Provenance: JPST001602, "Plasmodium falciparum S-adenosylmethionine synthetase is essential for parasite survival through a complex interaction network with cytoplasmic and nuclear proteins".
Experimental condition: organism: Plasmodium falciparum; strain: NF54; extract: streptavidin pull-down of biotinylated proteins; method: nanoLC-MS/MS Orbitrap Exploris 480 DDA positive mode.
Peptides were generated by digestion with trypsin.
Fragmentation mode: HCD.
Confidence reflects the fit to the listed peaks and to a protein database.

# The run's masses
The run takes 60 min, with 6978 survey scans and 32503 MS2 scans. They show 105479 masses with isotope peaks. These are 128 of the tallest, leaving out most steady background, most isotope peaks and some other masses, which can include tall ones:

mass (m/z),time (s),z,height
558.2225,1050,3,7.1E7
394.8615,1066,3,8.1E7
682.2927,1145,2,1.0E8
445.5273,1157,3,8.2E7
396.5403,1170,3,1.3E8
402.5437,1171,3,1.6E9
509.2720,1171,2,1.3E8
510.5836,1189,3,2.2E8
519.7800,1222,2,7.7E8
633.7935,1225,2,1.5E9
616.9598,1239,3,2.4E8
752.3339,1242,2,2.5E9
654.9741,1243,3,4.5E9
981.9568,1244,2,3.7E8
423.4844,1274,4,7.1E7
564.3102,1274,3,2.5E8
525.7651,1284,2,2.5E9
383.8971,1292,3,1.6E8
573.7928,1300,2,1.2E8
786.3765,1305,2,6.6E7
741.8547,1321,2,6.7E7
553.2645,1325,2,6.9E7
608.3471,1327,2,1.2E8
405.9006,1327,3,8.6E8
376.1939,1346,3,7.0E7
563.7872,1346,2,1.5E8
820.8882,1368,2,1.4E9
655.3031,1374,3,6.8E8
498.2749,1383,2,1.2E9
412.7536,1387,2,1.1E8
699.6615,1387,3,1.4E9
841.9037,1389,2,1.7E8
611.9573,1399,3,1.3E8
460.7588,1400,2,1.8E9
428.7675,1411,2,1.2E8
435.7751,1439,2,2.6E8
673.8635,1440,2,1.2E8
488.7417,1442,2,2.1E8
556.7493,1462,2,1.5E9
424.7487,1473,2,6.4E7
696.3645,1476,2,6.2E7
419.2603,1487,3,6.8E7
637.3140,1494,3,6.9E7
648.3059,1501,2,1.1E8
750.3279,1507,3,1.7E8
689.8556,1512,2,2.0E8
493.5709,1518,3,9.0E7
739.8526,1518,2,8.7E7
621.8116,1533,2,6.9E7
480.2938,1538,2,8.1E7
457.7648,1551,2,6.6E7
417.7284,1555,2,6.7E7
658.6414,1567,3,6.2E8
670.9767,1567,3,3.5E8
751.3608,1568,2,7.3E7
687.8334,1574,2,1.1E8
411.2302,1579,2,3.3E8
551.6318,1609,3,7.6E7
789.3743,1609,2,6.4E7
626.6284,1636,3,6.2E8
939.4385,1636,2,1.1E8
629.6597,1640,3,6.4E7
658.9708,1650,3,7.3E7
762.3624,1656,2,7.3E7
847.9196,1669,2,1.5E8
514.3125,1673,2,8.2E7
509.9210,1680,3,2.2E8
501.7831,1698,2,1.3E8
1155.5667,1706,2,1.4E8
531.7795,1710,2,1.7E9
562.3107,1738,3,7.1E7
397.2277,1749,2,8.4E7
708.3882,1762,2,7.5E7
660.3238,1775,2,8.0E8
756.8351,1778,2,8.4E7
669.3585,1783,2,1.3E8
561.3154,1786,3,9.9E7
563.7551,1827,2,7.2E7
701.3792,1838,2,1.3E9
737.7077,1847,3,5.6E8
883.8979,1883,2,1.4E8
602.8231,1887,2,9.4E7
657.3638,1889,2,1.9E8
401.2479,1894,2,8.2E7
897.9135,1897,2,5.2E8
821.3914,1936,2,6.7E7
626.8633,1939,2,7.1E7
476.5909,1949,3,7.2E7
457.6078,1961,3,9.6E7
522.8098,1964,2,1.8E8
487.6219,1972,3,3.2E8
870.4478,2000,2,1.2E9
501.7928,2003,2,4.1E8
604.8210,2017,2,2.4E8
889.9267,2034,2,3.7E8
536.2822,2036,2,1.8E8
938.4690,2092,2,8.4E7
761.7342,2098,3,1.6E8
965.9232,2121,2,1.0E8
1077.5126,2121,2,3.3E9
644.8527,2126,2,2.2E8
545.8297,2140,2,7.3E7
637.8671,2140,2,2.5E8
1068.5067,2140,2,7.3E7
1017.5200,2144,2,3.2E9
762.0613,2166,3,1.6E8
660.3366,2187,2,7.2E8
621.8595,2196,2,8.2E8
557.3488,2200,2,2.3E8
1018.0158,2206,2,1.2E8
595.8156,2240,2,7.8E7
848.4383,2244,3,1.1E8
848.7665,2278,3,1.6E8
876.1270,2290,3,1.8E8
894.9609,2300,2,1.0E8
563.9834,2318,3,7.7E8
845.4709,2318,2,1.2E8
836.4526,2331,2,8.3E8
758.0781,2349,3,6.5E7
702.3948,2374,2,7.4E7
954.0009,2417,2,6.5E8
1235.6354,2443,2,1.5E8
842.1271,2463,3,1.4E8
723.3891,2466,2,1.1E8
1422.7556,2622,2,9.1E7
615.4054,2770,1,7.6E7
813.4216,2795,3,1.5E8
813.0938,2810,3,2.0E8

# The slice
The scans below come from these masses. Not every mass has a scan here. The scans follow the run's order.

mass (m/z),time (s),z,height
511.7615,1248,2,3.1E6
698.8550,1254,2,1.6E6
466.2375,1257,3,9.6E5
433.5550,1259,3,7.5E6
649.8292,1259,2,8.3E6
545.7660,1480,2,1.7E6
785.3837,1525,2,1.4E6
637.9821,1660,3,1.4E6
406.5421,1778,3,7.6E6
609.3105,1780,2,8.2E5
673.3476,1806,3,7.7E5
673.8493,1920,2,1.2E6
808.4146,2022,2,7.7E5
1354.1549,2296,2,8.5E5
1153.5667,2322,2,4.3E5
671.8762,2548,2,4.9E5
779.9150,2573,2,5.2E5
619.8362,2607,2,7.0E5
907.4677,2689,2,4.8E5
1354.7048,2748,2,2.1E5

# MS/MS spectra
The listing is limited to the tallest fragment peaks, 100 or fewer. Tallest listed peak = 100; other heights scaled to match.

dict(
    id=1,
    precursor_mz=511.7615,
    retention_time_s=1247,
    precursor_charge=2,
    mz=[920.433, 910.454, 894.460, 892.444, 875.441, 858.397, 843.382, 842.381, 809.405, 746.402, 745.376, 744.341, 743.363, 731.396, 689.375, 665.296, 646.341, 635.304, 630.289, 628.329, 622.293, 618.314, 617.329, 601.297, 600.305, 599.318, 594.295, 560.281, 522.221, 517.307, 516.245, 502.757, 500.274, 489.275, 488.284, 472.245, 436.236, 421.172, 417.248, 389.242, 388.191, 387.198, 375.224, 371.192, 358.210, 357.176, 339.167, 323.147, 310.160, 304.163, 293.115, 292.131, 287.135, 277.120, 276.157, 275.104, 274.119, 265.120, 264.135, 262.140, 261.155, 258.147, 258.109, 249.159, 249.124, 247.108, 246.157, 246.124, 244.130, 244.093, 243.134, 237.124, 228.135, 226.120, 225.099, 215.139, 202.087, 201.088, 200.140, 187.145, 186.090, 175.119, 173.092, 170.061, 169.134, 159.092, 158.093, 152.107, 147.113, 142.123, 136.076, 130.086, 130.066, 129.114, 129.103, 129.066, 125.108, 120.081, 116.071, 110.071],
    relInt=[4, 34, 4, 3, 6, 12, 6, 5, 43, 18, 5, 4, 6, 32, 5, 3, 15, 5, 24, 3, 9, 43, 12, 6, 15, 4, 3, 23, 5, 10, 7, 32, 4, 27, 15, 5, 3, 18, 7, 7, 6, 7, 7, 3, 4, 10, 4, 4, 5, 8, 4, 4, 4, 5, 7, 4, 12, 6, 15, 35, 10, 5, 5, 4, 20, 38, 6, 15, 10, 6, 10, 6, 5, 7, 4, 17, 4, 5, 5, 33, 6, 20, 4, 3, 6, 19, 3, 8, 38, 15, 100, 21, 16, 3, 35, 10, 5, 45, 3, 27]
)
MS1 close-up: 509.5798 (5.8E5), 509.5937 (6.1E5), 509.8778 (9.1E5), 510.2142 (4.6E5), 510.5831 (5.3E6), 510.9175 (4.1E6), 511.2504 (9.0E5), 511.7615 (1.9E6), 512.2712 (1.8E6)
Suggested sequence: QYLENIDK (prob. 0.99)
Identified fragments: y1 at 147.113, y2 at 262.140, y3 at 375.224, y4 at 489.275, y5 at 618.314, y6 at 731.396, y7 at 894.460, b2 at 292.131, y1-H2O at 129.103, y1-NH3 at 130.086, y2-H2O at 244.130, y4-NH3 at 472.245, y5-H2O at 600.305, b2-H2O at 274.119, b2-NH3 at 275.104, b3-H2O at 387.198, b3-NH3 at 388.191, b4-H2O at 516.245, b5-H2O at 630.289, b6-H2O at 743.363, b7-H2O at 858.397, a2 at 264.135, precursor-H2O^2 at 502.757, internal LEN-H2O at 339.167, internal LEN at 357.176, immonium Y at 136.076
Likely co-fragmented peptide: LTYEQIEK, 2+, precursor 512.27. Ions: b2 at 215.139, y2 at 276.157, y3 at 389.242, b5 at 635.304, y5 at 646.341, y6 at 809.405, y7 at 910.454

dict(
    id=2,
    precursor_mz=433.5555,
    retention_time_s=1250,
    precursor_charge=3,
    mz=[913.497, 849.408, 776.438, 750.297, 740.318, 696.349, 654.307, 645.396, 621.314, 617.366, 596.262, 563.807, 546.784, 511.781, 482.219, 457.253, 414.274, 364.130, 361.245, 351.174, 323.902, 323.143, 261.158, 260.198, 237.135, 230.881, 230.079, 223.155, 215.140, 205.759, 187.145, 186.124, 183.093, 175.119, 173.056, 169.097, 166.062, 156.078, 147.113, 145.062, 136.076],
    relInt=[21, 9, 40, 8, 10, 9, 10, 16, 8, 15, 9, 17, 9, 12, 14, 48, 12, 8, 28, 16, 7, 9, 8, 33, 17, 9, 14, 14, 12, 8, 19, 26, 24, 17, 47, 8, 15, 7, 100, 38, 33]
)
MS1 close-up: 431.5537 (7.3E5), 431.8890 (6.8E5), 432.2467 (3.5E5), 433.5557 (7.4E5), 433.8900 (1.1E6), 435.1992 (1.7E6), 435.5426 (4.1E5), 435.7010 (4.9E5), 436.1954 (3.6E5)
Suggested sequence: GDNVHMNVATIK (prob. 0.99)
Identified fragments: y1 at 147.113, y2 at 260.198, y3 at 361.245, y6 at 645.396, y7 at 776.438, y8 at 913.497, y8^2 at 457.253, y10^2 at 563.807, y11^2 at 621.314, b2 at 173.056, y4-H2O at 414.274, b7-H2O at 750.297, a2 at 145.062, internal TI-CO at 187.145, internal TI at 215.140, internal DN at 230.079, internal VH at 237.135, internal NVHM at 482.219

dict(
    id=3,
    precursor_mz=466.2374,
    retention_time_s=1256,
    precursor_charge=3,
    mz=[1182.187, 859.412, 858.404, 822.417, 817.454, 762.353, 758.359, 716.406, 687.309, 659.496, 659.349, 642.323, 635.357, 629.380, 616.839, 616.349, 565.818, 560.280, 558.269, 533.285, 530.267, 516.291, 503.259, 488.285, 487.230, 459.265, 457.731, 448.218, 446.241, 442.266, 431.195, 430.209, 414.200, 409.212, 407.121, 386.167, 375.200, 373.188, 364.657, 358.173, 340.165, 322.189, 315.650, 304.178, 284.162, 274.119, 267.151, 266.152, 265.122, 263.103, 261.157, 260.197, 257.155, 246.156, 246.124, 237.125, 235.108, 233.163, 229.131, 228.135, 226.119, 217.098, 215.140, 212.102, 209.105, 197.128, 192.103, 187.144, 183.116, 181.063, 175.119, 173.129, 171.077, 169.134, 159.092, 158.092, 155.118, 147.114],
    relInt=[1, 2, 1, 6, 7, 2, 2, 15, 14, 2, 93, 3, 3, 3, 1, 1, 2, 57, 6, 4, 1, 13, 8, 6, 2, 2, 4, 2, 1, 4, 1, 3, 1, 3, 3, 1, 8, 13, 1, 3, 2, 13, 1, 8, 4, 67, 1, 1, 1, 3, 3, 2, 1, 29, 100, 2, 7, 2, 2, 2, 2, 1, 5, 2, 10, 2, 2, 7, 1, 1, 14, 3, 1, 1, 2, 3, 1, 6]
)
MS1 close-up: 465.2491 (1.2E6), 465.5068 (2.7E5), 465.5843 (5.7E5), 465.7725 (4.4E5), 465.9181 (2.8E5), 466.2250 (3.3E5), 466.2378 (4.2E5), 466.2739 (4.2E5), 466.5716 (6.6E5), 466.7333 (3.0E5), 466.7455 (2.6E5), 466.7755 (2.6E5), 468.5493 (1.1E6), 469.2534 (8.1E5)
Suggested sequence: HALPNNDFINNK (prob. 0.90)
Identified fragments: y1 at 147.114, y2 at 261.157, y3 at 375.200, y4 at 488.285, y5 at 635.357, b2 at 209.105, b3 at 322.189, b5 at 533.285, b7 at 762.353, y3-NH3 at 358.173, b3-H2O at 304.178

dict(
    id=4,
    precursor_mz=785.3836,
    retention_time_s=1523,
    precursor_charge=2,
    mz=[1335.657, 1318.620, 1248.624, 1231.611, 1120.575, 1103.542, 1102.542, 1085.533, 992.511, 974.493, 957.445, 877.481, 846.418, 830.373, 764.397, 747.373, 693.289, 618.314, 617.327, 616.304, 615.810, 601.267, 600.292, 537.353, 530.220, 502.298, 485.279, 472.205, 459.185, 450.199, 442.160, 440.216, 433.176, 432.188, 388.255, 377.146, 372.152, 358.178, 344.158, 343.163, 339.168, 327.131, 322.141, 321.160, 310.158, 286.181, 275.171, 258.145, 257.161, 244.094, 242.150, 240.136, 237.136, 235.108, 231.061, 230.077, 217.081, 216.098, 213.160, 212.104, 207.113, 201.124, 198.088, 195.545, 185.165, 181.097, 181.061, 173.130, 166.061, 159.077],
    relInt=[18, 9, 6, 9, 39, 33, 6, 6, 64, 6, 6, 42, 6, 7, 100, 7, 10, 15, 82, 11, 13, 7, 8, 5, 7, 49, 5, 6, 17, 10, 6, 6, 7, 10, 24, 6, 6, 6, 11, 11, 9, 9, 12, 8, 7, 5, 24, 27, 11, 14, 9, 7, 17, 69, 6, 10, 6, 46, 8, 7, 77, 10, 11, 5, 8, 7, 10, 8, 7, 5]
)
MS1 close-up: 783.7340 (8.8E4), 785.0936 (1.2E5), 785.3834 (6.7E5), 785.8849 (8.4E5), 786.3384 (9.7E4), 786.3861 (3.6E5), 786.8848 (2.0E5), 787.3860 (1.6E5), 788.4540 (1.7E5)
Suggested sequence: SFSQNTNLHTHQR (prob. 0.90)
Identified fragments: y9 at 1120.575, y10 at 1248.624, y11 at 1335.657, b2 at 235.108, b3 at 322.141, b4 at 450.199, y9-NH3 at 1103.542, y10-H2O^2 at 615.810, y10-NH3^2 at 616.304, y11-NH3 at 1318.620, b4-H2O at 432.188, b4-NH3 at 433.176, a2 at 207.113, internal QNT at 344.158

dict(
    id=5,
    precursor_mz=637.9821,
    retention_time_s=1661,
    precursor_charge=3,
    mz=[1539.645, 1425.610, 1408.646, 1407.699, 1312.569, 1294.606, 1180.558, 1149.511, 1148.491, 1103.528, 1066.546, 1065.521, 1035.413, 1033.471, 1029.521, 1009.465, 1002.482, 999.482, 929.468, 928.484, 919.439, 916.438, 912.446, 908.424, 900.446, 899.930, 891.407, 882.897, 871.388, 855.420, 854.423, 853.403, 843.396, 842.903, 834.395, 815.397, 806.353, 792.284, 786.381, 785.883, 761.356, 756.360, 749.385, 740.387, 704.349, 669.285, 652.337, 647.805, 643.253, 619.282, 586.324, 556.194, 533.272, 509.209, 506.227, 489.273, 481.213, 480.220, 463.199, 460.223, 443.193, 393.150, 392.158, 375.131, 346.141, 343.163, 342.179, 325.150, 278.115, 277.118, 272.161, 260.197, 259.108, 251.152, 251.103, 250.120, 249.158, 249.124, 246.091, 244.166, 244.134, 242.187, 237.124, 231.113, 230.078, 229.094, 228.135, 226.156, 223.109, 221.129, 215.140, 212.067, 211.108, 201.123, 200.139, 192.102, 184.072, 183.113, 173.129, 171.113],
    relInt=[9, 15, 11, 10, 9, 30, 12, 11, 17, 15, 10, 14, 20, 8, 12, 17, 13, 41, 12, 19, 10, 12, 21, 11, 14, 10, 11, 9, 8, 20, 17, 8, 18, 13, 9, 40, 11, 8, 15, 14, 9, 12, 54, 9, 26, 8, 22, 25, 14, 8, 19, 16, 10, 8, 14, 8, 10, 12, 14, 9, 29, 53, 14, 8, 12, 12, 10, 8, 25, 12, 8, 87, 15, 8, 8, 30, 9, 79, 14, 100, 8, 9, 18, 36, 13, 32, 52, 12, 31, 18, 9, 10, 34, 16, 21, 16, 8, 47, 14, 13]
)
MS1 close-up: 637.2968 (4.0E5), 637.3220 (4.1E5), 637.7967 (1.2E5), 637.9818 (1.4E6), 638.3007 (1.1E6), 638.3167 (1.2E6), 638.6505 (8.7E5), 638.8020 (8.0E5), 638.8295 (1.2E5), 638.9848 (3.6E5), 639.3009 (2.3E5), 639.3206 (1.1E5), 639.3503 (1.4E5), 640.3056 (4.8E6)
Suggested sequence: LNNYINDHLYYNDIK (prob. 0.99)
Identified fragments: y2 at 260.197, y4 at 489.273, y5 at 652.337, y6 at 815.397, y7 at 928.484, y8 at 1065.521, y8^2 at 533.272, y9 at 1180.558, y10 at 1294.606, y10^2 at 647.805, y11 at 1407.699, y11^2 at 704.349, y12^2 at 785.883, y13^2 at 842.903, y14^2 at 899.930, b2 at 228.135, b3 at 342.179, y2-H2O at 242.187, y13-NH3^2 at 834.395, y14-NH3^2 at 891.407, b2-NH3 at 211.108, b3-NH3 at 325.150, a2 at 200.139, internal IND at 343.163, internal NNY at 392.158, internal INDH at 480.220, internal YIND at 506.227, y12^2 iso1 at 786.381

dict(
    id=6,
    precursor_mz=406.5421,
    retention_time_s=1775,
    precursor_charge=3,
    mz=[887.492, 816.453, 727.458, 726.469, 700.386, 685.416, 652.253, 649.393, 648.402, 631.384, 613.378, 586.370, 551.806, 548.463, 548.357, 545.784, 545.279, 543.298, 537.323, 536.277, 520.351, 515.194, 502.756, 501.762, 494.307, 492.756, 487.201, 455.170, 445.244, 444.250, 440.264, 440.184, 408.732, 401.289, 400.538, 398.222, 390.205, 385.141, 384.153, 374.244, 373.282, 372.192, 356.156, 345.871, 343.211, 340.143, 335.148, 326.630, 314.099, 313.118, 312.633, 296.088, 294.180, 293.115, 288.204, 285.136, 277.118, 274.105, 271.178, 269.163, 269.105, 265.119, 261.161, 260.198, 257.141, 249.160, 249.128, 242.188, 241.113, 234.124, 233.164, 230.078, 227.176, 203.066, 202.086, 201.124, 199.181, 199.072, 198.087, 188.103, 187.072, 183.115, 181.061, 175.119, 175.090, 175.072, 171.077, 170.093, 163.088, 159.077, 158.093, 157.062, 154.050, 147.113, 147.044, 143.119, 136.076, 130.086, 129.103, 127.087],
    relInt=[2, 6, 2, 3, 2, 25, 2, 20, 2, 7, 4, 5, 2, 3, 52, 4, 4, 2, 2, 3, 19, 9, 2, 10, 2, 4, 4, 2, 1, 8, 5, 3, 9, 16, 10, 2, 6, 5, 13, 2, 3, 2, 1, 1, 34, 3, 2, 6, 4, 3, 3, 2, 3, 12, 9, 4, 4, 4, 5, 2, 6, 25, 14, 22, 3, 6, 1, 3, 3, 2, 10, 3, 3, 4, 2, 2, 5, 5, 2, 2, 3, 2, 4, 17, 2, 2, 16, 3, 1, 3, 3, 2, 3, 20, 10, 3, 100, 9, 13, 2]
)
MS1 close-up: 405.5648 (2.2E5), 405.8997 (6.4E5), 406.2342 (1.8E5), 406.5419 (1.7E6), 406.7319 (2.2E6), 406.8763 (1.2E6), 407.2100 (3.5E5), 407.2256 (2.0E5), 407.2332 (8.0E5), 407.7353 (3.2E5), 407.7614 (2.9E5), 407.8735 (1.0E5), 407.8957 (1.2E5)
Suggested sequence: QSDAMHFLLR (prob. 0.99)
Identified fragments: y1 at 175.119, y2 at 288.204, y3 at 401.289, y4 at 548.357, y5 at 685.416, y5^2 at 343.211, y6 at 816.453, y6^2 at 408.732, y7 at 887.492, y7^2 at 444.250, y8^2 at 501.762, y9^2 at 545.279, y1-NH3 at 158.093, y2-NH3 at 271.178, y8-H2O^2 at 492.756, y9-H2O^2 at 536.277, b2-H2O at 198.087, b2-NH3 at 199.072, b3-H2O at 313.118, b3-NH3 at 314.099, b4-H2O at 384.153, b5-H2O at 515.194, b6-H2O at 652.253, b6-H2O^2 at 326.630, a2 at 188.103, precursor-H2O^3 at 400.538, internal SDA at 274.105, internal AMH at 340.143, internal FLL at 374.244, internal HFL at 398.222, internal DAMH at 455.170, y9^2 iso1 at 545.784

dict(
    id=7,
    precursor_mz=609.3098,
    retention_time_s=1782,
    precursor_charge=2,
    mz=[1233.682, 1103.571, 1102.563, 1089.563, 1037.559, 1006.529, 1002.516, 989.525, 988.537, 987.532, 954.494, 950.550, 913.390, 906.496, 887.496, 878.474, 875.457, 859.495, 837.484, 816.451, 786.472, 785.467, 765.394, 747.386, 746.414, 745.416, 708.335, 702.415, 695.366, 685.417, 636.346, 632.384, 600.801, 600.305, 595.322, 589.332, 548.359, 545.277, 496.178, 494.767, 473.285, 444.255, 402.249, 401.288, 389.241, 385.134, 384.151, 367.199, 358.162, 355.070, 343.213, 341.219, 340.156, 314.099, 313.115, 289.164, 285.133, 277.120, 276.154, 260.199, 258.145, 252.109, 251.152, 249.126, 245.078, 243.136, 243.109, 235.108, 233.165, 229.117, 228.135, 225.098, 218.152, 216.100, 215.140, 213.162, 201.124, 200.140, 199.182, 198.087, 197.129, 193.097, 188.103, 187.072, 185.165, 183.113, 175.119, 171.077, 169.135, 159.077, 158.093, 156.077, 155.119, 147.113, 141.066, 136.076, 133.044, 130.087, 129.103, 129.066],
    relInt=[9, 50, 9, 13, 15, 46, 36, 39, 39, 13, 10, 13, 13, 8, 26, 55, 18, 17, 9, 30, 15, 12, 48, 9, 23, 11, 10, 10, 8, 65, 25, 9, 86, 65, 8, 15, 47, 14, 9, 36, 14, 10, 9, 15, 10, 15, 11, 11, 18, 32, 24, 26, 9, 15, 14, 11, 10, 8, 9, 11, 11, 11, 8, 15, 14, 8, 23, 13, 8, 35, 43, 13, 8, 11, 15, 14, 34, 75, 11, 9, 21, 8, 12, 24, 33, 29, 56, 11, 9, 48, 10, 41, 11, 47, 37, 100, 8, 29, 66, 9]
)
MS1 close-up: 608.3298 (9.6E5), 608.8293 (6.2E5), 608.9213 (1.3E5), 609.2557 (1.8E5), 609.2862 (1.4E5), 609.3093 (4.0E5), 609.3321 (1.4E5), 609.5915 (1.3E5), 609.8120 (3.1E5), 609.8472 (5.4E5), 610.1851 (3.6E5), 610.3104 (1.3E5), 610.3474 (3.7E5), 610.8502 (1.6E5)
Same neutral mass as scan 6, in a different charge state and at about the same time. The peaks in common include that scan's y3, y4, y5, y5^2, y6, y7, y7^2 and y9^2.
Suggested sequence: QSDAMHFLLR (prob. 0.99)
Identified fragments: y1 at 175.119, y3 at 401.288, y4 at 548.359, y5 at 685.417, y5^2 at 343.213, y6 at 816.451, y7 at 887.496, y7^2 at 444.255, y8 at 1002.516, y9 at 1089.563, y9^2 at 545.277, b2 at 216.100, y1-NH3 at 158.093, b2-H2O at 198.087, b3-H2O at 313.115, b3-NH3 at 314.099, b4-H2O at 384.151, b4-NH3 at 385.134, b8-NH3 at 913.390, a2 at 188.103, precursor-H2O^2 at 600.305, precursor-NH3^2 at 600.801
Likely co-fragmented peptide: LVQIEYALNR, 2+, precursor 609.85. Ions: b2 at 213.162, y2 at 289.164, b3 at 341.219, y3 at 402.249, y4 at 473.285, y5 at 636.346, b6 at 746.414, y6 at 765.394, y7 at 878.474

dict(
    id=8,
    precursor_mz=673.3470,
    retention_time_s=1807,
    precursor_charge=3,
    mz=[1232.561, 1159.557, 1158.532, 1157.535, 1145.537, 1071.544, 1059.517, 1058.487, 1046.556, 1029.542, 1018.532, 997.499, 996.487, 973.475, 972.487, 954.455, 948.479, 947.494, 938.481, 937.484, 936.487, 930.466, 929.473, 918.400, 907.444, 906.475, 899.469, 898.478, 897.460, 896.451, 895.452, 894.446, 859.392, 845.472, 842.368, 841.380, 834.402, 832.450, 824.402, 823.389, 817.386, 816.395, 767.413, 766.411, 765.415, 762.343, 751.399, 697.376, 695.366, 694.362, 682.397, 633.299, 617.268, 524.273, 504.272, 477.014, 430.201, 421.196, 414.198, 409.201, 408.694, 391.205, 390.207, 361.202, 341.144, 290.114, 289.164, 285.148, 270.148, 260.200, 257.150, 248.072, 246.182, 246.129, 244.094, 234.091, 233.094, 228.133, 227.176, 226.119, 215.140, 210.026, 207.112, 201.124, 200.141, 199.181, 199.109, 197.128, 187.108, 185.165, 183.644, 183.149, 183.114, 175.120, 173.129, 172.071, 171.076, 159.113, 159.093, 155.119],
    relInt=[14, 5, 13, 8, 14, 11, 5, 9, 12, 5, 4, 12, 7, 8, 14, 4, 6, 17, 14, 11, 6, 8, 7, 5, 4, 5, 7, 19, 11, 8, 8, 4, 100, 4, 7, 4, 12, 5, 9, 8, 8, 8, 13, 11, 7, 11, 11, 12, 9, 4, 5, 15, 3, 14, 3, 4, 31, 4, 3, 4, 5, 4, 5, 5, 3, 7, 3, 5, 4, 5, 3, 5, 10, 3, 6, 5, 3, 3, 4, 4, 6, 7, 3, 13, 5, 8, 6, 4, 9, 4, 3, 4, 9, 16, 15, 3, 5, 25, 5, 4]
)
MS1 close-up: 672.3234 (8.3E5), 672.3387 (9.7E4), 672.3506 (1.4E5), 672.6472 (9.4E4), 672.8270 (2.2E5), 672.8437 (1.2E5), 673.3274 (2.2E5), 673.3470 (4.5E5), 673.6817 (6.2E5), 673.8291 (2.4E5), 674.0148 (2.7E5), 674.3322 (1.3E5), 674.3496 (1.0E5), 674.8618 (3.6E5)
Suggested sequence: DKFLENSIVLPENETNR (prob. 0.99)
Identified fragments: y1 at 175.120, y2 at 289.164, y3 at 390.207, y5 at 633.299, y6 at 762.343, y7 at 859.392, y7^2 at 430.201, y8 at 972.487, y9 at 1071.544, b3 at 391.205, b7 at 834.402, b8 at 947.494, b9 at 1046.556, y7-H2O at 841.380, y7-NH3 at 842.368, y7-H2O^2 at 421.196, y8-H2O at 954.455, b2-H2O at 226.119, b7-H2O at 816.395, b7-NH3 at 817.386, b7-H2O^2 at 408.694, b8-H2O at 929.473, b8-NH3 at 930.466, b9-NH3 at 1029.542

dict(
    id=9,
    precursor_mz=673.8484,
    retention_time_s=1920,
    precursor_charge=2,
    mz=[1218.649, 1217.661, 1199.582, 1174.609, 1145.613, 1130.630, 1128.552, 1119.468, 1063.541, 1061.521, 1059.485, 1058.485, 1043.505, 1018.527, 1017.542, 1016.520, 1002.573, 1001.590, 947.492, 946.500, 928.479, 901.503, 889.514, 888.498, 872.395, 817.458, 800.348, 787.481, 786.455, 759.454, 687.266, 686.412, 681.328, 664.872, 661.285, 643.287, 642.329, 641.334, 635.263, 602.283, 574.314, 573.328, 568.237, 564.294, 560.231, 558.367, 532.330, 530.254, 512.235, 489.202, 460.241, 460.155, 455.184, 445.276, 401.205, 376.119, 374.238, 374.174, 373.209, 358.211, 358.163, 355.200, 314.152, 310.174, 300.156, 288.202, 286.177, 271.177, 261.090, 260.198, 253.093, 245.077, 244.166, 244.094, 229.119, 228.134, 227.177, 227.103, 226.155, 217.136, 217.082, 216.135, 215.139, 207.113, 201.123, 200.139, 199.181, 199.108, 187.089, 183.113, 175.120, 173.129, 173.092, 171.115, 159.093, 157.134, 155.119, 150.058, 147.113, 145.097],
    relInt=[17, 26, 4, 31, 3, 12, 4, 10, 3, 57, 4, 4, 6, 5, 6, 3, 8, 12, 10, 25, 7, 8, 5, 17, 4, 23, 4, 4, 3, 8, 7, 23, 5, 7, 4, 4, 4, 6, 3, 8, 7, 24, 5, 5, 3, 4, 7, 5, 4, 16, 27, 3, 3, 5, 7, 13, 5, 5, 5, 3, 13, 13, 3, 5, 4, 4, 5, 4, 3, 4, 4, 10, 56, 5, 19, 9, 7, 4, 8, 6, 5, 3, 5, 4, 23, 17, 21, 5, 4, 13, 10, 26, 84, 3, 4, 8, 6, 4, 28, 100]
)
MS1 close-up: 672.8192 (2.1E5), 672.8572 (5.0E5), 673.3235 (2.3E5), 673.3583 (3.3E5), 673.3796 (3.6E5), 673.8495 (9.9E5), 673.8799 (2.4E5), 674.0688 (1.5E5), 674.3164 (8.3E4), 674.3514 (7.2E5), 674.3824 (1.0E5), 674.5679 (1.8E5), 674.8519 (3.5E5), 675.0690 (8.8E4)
Suggested sequence: TALDEMLISEPK (prob. 0.99)
Identified fragments: y1 at 147.113, y2 at 244.166, y3 at 373.209, y4 at 460.241, y5 at 573.328, y6 at 686.412, y7 at 817.458, y8 at 946.500, y9 at 1061.521, y10 at 1174.609, b2 at 173.092, b3 at 286.177, b4 at 401.205, b5 at 530.254, b6 at 661.285, y2-H2O at 226.155, y3-H2O at 355.200, y8-H2O at 928.479, y9-H2O at 1043.505, b5-H2O at 512.235, b6-H2O at 643.287, a2 at 145.097, internal IS-CO at 173.129, internal IS-H2O at 183.113, internal EP-CO at 199.108, internal LI-CO at 199.181, internal IS at 201.123, internal SE at 217.082, internal EP at 227.103, internal LI at 227.177, internal LD at 229.119, internal DE at 245.077, internal EM at 261.090, internal ALD at 300.156, internal LDE at 358.163, internal EML at 374.174, internal DEM at 376.119, internal LDEM at 489.202

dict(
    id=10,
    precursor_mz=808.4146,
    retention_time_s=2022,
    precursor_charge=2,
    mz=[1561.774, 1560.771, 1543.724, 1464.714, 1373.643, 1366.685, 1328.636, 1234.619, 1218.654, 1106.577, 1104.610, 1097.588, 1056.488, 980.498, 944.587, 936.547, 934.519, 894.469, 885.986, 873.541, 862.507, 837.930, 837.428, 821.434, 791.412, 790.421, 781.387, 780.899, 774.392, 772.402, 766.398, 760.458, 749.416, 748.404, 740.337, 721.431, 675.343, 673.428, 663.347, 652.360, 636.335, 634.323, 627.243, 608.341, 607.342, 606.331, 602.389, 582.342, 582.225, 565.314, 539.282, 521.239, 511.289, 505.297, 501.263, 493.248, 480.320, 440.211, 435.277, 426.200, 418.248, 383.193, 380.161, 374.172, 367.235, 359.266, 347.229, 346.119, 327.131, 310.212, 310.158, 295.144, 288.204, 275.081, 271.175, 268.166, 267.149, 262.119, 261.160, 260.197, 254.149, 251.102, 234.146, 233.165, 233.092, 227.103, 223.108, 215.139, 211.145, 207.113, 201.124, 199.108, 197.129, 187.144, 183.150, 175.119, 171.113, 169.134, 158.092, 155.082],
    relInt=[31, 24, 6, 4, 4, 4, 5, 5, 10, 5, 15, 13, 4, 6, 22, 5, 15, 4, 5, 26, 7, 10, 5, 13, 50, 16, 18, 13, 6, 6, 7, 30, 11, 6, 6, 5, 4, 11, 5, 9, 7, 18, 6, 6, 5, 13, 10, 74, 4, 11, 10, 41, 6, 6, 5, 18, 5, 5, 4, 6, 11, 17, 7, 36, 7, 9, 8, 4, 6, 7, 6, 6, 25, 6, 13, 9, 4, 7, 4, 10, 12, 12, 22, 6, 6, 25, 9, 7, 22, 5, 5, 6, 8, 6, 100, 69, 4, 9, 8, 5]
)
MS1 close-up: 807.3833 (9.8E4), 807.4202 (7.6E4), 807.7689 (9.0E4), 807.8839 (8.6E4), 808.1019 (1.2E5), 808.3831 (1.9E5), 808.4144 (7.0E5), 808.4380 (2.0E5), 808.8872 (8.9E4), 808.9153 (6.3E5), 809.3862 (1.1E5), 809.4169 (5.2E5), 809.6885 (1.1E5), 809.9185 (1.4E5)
Suggested sequence: YSFNC[+57.0215]ALSASGVVLK (prob. 0.90)
Identified fragments: y2 at 260.197, y3 at 359.266, y6 at 602.389, y7 at 673.428, y8 at 760.458, y9 at 873.541, y10 at 944.587, y11 at 1104.610, y12 at 1218.654, b2 at 251.102, b2-H2O at 233.092, b3-H2O at 380.161, a2 at 223.108

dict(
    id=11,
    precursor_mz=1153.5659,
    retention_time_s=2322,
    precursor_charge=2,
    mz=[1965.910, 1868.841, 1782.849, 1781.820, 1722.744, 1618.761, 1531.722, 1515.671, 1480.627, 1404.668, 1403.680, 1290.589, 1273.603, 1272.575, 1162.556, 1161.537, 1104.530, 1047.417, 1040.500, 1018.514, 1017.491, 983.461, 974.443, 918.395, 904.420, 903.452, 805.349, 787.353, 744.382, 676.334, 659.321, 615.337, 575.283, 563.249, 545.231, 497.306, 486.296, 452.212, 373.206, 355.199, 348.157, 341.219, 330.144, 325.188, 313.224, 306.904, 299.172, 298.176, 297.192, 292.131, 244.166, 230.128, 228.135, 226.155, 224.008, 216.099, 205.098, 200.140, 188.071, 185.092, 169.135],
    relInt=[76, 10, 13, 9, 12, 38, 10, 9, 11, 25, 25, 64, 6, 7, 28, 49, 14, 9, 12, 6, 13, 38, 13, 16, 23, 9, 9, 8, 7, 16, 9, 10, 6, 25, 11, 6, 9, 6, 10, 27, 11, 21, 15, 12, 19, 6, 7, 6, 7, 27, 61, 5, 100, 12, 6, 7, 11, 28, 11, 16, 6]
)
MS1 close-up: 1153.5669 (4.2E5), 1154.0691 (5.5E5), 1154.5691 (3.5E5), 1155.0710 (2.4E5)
Suggested sequence: GGILPSYSQIEGSLC[+57.0215]EEIEPK (prob. 0.99)
Identified fragments: y2 at 244.166, y3 at 373.206, y4 at 486.296, y5 at 615.337, y6 at 744.382, y7 at 904.420, y8 at 1017.491, y9 at 1104.530, y10 at 1161.537, y11 at 1290.589, y12 at 1403.680, y13 at 1531.722, y14 at 1618.761, y15 at 1781.820, y16 at 1868.841, y17 at 1965.910, y17^2 at 983.461, b3 at 228.135, b4 at 341.219, b9 at 903.452, y2-H2O at 226.155, y3-H2O at 355.199, y11-H2O at 1272.575, y17-H2O^2 at 974.443, a3 at 200.140, a4 at 313.224, internal PS at 185.092, internal SQ at 216.099, internal LPS at 298.176, internal PSY-H2O at 330.144, internal PSY at 348.157, internal PSYSQ at 563.249, internal PSYSQI at 676.334

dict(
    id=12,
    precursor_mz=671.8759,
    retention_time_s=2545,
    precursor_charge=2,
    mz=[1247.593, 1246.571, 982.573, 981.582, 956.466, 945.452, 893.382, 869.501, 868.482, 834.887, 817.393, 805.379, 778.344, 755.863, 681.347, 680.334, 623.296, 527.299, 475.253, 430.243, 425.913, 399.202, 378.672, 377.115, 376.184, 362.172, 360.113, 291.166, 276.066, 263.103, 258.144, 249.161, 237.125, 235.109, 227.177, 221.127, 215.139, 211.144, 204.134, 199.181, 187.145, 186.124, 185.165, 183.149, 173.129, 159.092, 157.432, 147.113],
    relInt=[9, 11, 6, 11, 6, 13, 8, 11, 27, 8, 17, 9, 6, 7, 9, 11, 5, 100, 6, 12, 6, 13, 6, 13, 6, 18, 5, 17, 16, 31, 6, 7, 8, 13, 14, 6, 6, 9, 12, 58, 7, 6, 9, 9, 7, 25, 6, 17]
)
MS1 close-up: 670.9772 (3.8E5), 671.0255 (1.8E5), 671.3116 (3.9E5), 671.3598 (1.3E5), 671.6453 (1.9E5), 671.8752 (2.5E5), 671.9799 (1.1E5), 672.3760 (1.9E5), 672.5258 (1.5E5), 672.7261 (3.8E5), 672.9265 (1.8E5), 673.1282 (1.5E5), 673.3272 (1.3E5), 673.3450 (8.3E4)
Suggested sequence: FDVILIDPPWK (prob. 0.99)
Identified fragments: y1 at 147.113, y3 at 430.243, y4 at 527.299, y7 at 868.482, y8 at 981.582, b2 at 263.103, b3 at 362.172, b4 at 475.253, a2 at 235.109, immonium W at 159.092
Likely co-fragmented peptide: IIC[+57.0215]DTYGGWGAHGGGAFSGK, 3+, precursor 670.98. Ions: y2 at 204.134, b2 at 227.177, y3 at 291.166, y8 at 680.334, y9 at 817.393, y11 at 945.452

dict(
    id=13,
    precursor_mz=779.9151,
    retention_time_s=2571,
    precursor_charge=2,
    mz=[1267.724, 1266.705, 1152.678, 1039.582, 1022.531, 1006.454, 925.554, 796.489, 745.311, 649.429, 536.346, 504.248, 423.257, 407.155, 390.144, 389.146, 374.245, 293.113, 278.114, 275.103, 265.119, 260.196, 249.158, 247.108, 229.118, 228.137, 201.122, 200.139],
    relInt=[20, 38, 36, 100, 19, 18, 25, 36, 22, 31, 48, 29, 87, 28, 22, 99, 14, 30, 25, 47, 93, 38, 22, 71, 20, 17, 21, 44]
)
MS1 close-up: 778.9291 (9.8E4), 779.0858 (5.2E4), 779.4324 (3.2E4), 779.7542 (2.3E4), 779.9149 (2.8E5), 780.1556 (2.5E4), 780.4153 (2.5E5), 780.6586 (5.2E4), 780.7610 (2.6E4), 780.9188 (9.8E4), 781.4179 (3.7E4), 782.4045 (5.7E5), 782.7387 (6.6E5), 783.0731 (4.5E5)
Suggested sequence: EYNLNEFLIYIK (prob. 0.99)
Identified fragments: y2 at 260.196, y3 at 423.257, y4 at 536.346, y5 at 649.429, y6 at 796.489, y7 at 925.554, y8 at 1039.582, y9 at 1152.678, y10 at 1266.705, b2 at 293.113, b3 at 407.155, b2-H2O at 275.103, b3-H2O at 389.146, b6-H2O at 745.311, b8-NH3 at 1006.454, a2 at 265.119, internal YN at 278.114, internal FLI at 374.245, internal LNEF at 504.248

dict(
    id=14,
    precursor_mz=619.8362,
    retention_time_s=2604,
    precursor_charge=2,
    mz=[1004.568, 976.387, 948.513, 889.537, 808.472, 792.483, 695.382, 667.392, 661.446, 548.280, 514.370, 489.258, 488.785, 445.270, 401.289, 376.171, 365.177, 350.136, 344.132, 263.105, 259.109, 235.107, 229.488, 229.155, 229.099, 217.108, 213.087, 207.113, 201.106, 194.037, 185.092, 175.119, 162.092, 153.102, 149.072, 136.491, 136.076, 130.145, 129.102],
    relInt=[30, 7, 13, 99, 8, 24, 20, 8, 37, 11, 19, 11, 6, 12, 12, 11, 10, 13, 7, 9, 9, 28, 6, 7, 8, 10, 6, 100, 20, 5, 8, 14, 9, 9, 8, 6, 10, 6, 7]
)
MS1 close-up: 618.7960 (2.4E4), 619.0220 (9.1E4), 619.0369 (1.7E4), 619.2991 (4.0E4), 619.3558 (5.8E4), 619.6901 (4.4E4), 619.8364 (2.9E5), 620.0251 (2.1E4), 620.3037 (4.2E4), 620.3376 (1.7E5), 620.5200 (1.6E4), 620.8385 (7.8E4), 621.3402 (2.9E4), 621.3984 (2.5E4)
Suggested sequence: SFDPMFIIIR (prob. 0.99)
Identified fragments: y1 at 175.119, y3 at 401.289, y4 at 514.370, y5 at 661.446, y6 at 792.483, y7 at 889.537, y7^2 at 445.270, y8 at 1004.568, b2 at 235.107, b3 at 350.136, a2 at 207.113, internal DP-CO at 185.092, internal DP at 213.087, internal FD at 263.105, internal DPM at 344.132, internal PMF at 376.171, internal PMFI at 489.258

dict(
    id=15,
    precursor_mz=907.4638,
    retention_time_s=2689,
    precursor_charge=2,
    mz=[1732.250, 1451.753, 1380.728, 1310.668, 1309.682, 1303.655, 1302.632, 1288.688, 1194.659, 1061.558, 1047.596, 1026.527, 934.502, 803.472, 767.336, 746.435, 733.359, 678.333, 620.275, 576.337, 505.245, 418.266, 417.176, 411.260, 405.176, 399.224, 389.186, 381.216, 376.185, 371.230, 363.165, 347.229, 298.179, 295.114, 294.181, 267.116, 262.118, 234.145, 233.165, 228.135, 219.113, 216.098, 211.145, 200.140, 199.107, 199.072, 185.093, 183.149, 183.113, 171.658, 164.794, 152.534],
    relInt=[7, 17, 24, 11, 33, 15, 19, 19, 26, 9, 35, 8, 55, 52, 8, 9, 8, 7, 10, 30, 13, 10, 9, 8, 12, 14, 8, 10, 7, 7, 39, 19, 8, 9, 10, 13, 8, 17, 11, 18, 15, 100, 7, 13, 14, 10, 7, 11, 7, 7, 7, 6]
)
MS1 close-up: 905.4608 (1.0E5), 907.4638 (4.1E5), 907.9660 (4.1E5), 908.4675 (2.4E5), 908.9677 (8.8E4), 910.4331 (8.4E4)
Suggested sequence: TNFAADFLMGGISAAISK (prob. 0.99)
Identified fragments: y2 at 234.145, y3 at 347.229, y4 at 418.266, y6 at 576.337, y8 at 746.435, y9 at 803.472, y10 at 934.502, y11 at 1047.596, y12 at 1194.659, y13 at 1309.682, y14 at 1380.728, y15 at 1451.753, b2 at 216.098, b3 at 363.165, b5 at 505.245, b6 at 620.275, b7 at 767.336, b2-NH3 at 199.072, b4-NH3 at 417.176, internal FA at 219.113, internal GGI at 228.135, internal NF at 262.118, internal DFL at 376.185, internal FAAD at 405.176

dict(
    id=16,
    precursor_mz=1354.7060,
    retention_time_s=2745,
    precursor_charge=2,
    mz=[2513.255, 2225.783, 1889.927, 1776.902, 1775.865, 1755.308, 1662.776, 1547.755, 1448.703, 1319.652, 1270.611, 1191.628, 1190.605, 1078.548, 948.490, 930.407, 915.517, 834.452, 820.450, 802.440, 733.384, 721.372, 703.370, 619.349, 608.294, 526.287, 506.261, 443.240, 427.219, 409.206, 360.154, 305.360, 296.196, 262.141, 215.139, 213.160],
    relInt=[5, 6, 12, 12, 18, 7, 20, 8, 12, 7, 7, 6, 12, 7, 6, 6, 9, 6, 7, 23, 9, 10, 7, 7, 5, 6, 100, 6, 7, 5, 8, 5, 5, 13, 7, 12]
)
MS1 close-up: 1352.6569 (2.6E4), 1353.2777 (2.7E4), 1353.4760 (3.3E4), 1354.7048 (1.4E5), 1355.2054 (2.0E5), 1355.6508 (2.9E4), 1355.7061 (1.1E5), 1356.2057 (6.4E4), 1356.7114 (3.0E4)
Suggested sequence: LVLTETYLIDVEELENTNIPFDK (prob. 0.99)
Identified fragments: y2 at 262.141, y3 at 409.206, y4 at 506.261, y5 at 619.349, y6 at 733.384, y7 at 834.452, y8 at 948.490, y10 at 1190.605, y11 at 1319.652, y12 at 1448.703, y13 at 1547.755, y14 at 1662.776, y15 at 1775.865, b2 at 213.160, b7 at 820.450, b7-H2O at 802.440, b8-H2O at 915.517, internal LT at 215.139, internal PFD at 360.154

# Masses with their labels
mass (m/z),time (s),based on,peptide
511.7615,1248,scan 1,QYLENIDK
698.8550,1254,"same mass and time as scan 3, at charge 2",HALPNNDFINNK
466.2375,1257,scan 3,HALPNNDFINNK
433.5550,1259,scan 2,GDNVHMNVATIK
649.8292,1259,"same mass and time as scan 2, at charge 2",GDNVHMNVATIK
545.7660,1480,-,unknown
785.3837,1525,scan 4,SFSQNTNLHTHQR
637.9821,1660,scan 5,LNNYINDHLYYNDIK
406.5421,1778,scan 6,QSDAMHFLLR
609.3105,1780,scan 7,QSDAMHFLLR
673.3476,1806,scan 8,DKFLENSIVLPENETNR
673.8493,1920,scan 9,TALDEMLISEPK
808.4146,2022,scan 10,YSFNC[+57.0215]ALSASGVVLK
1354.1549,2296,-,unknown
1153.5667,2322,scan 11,GGILPSYSQIEGSLC[+57.0215]EEIEPK
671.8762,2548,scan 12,FDVILIDPPWK
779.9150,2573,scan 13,EYNLNEFLIYIK
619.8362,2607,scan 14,SFDPMFIIIR
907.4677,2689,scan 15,TNFAADFLMGGISAAISK
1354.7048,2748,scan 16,LVLTETYLIDVEELENTNIPFDK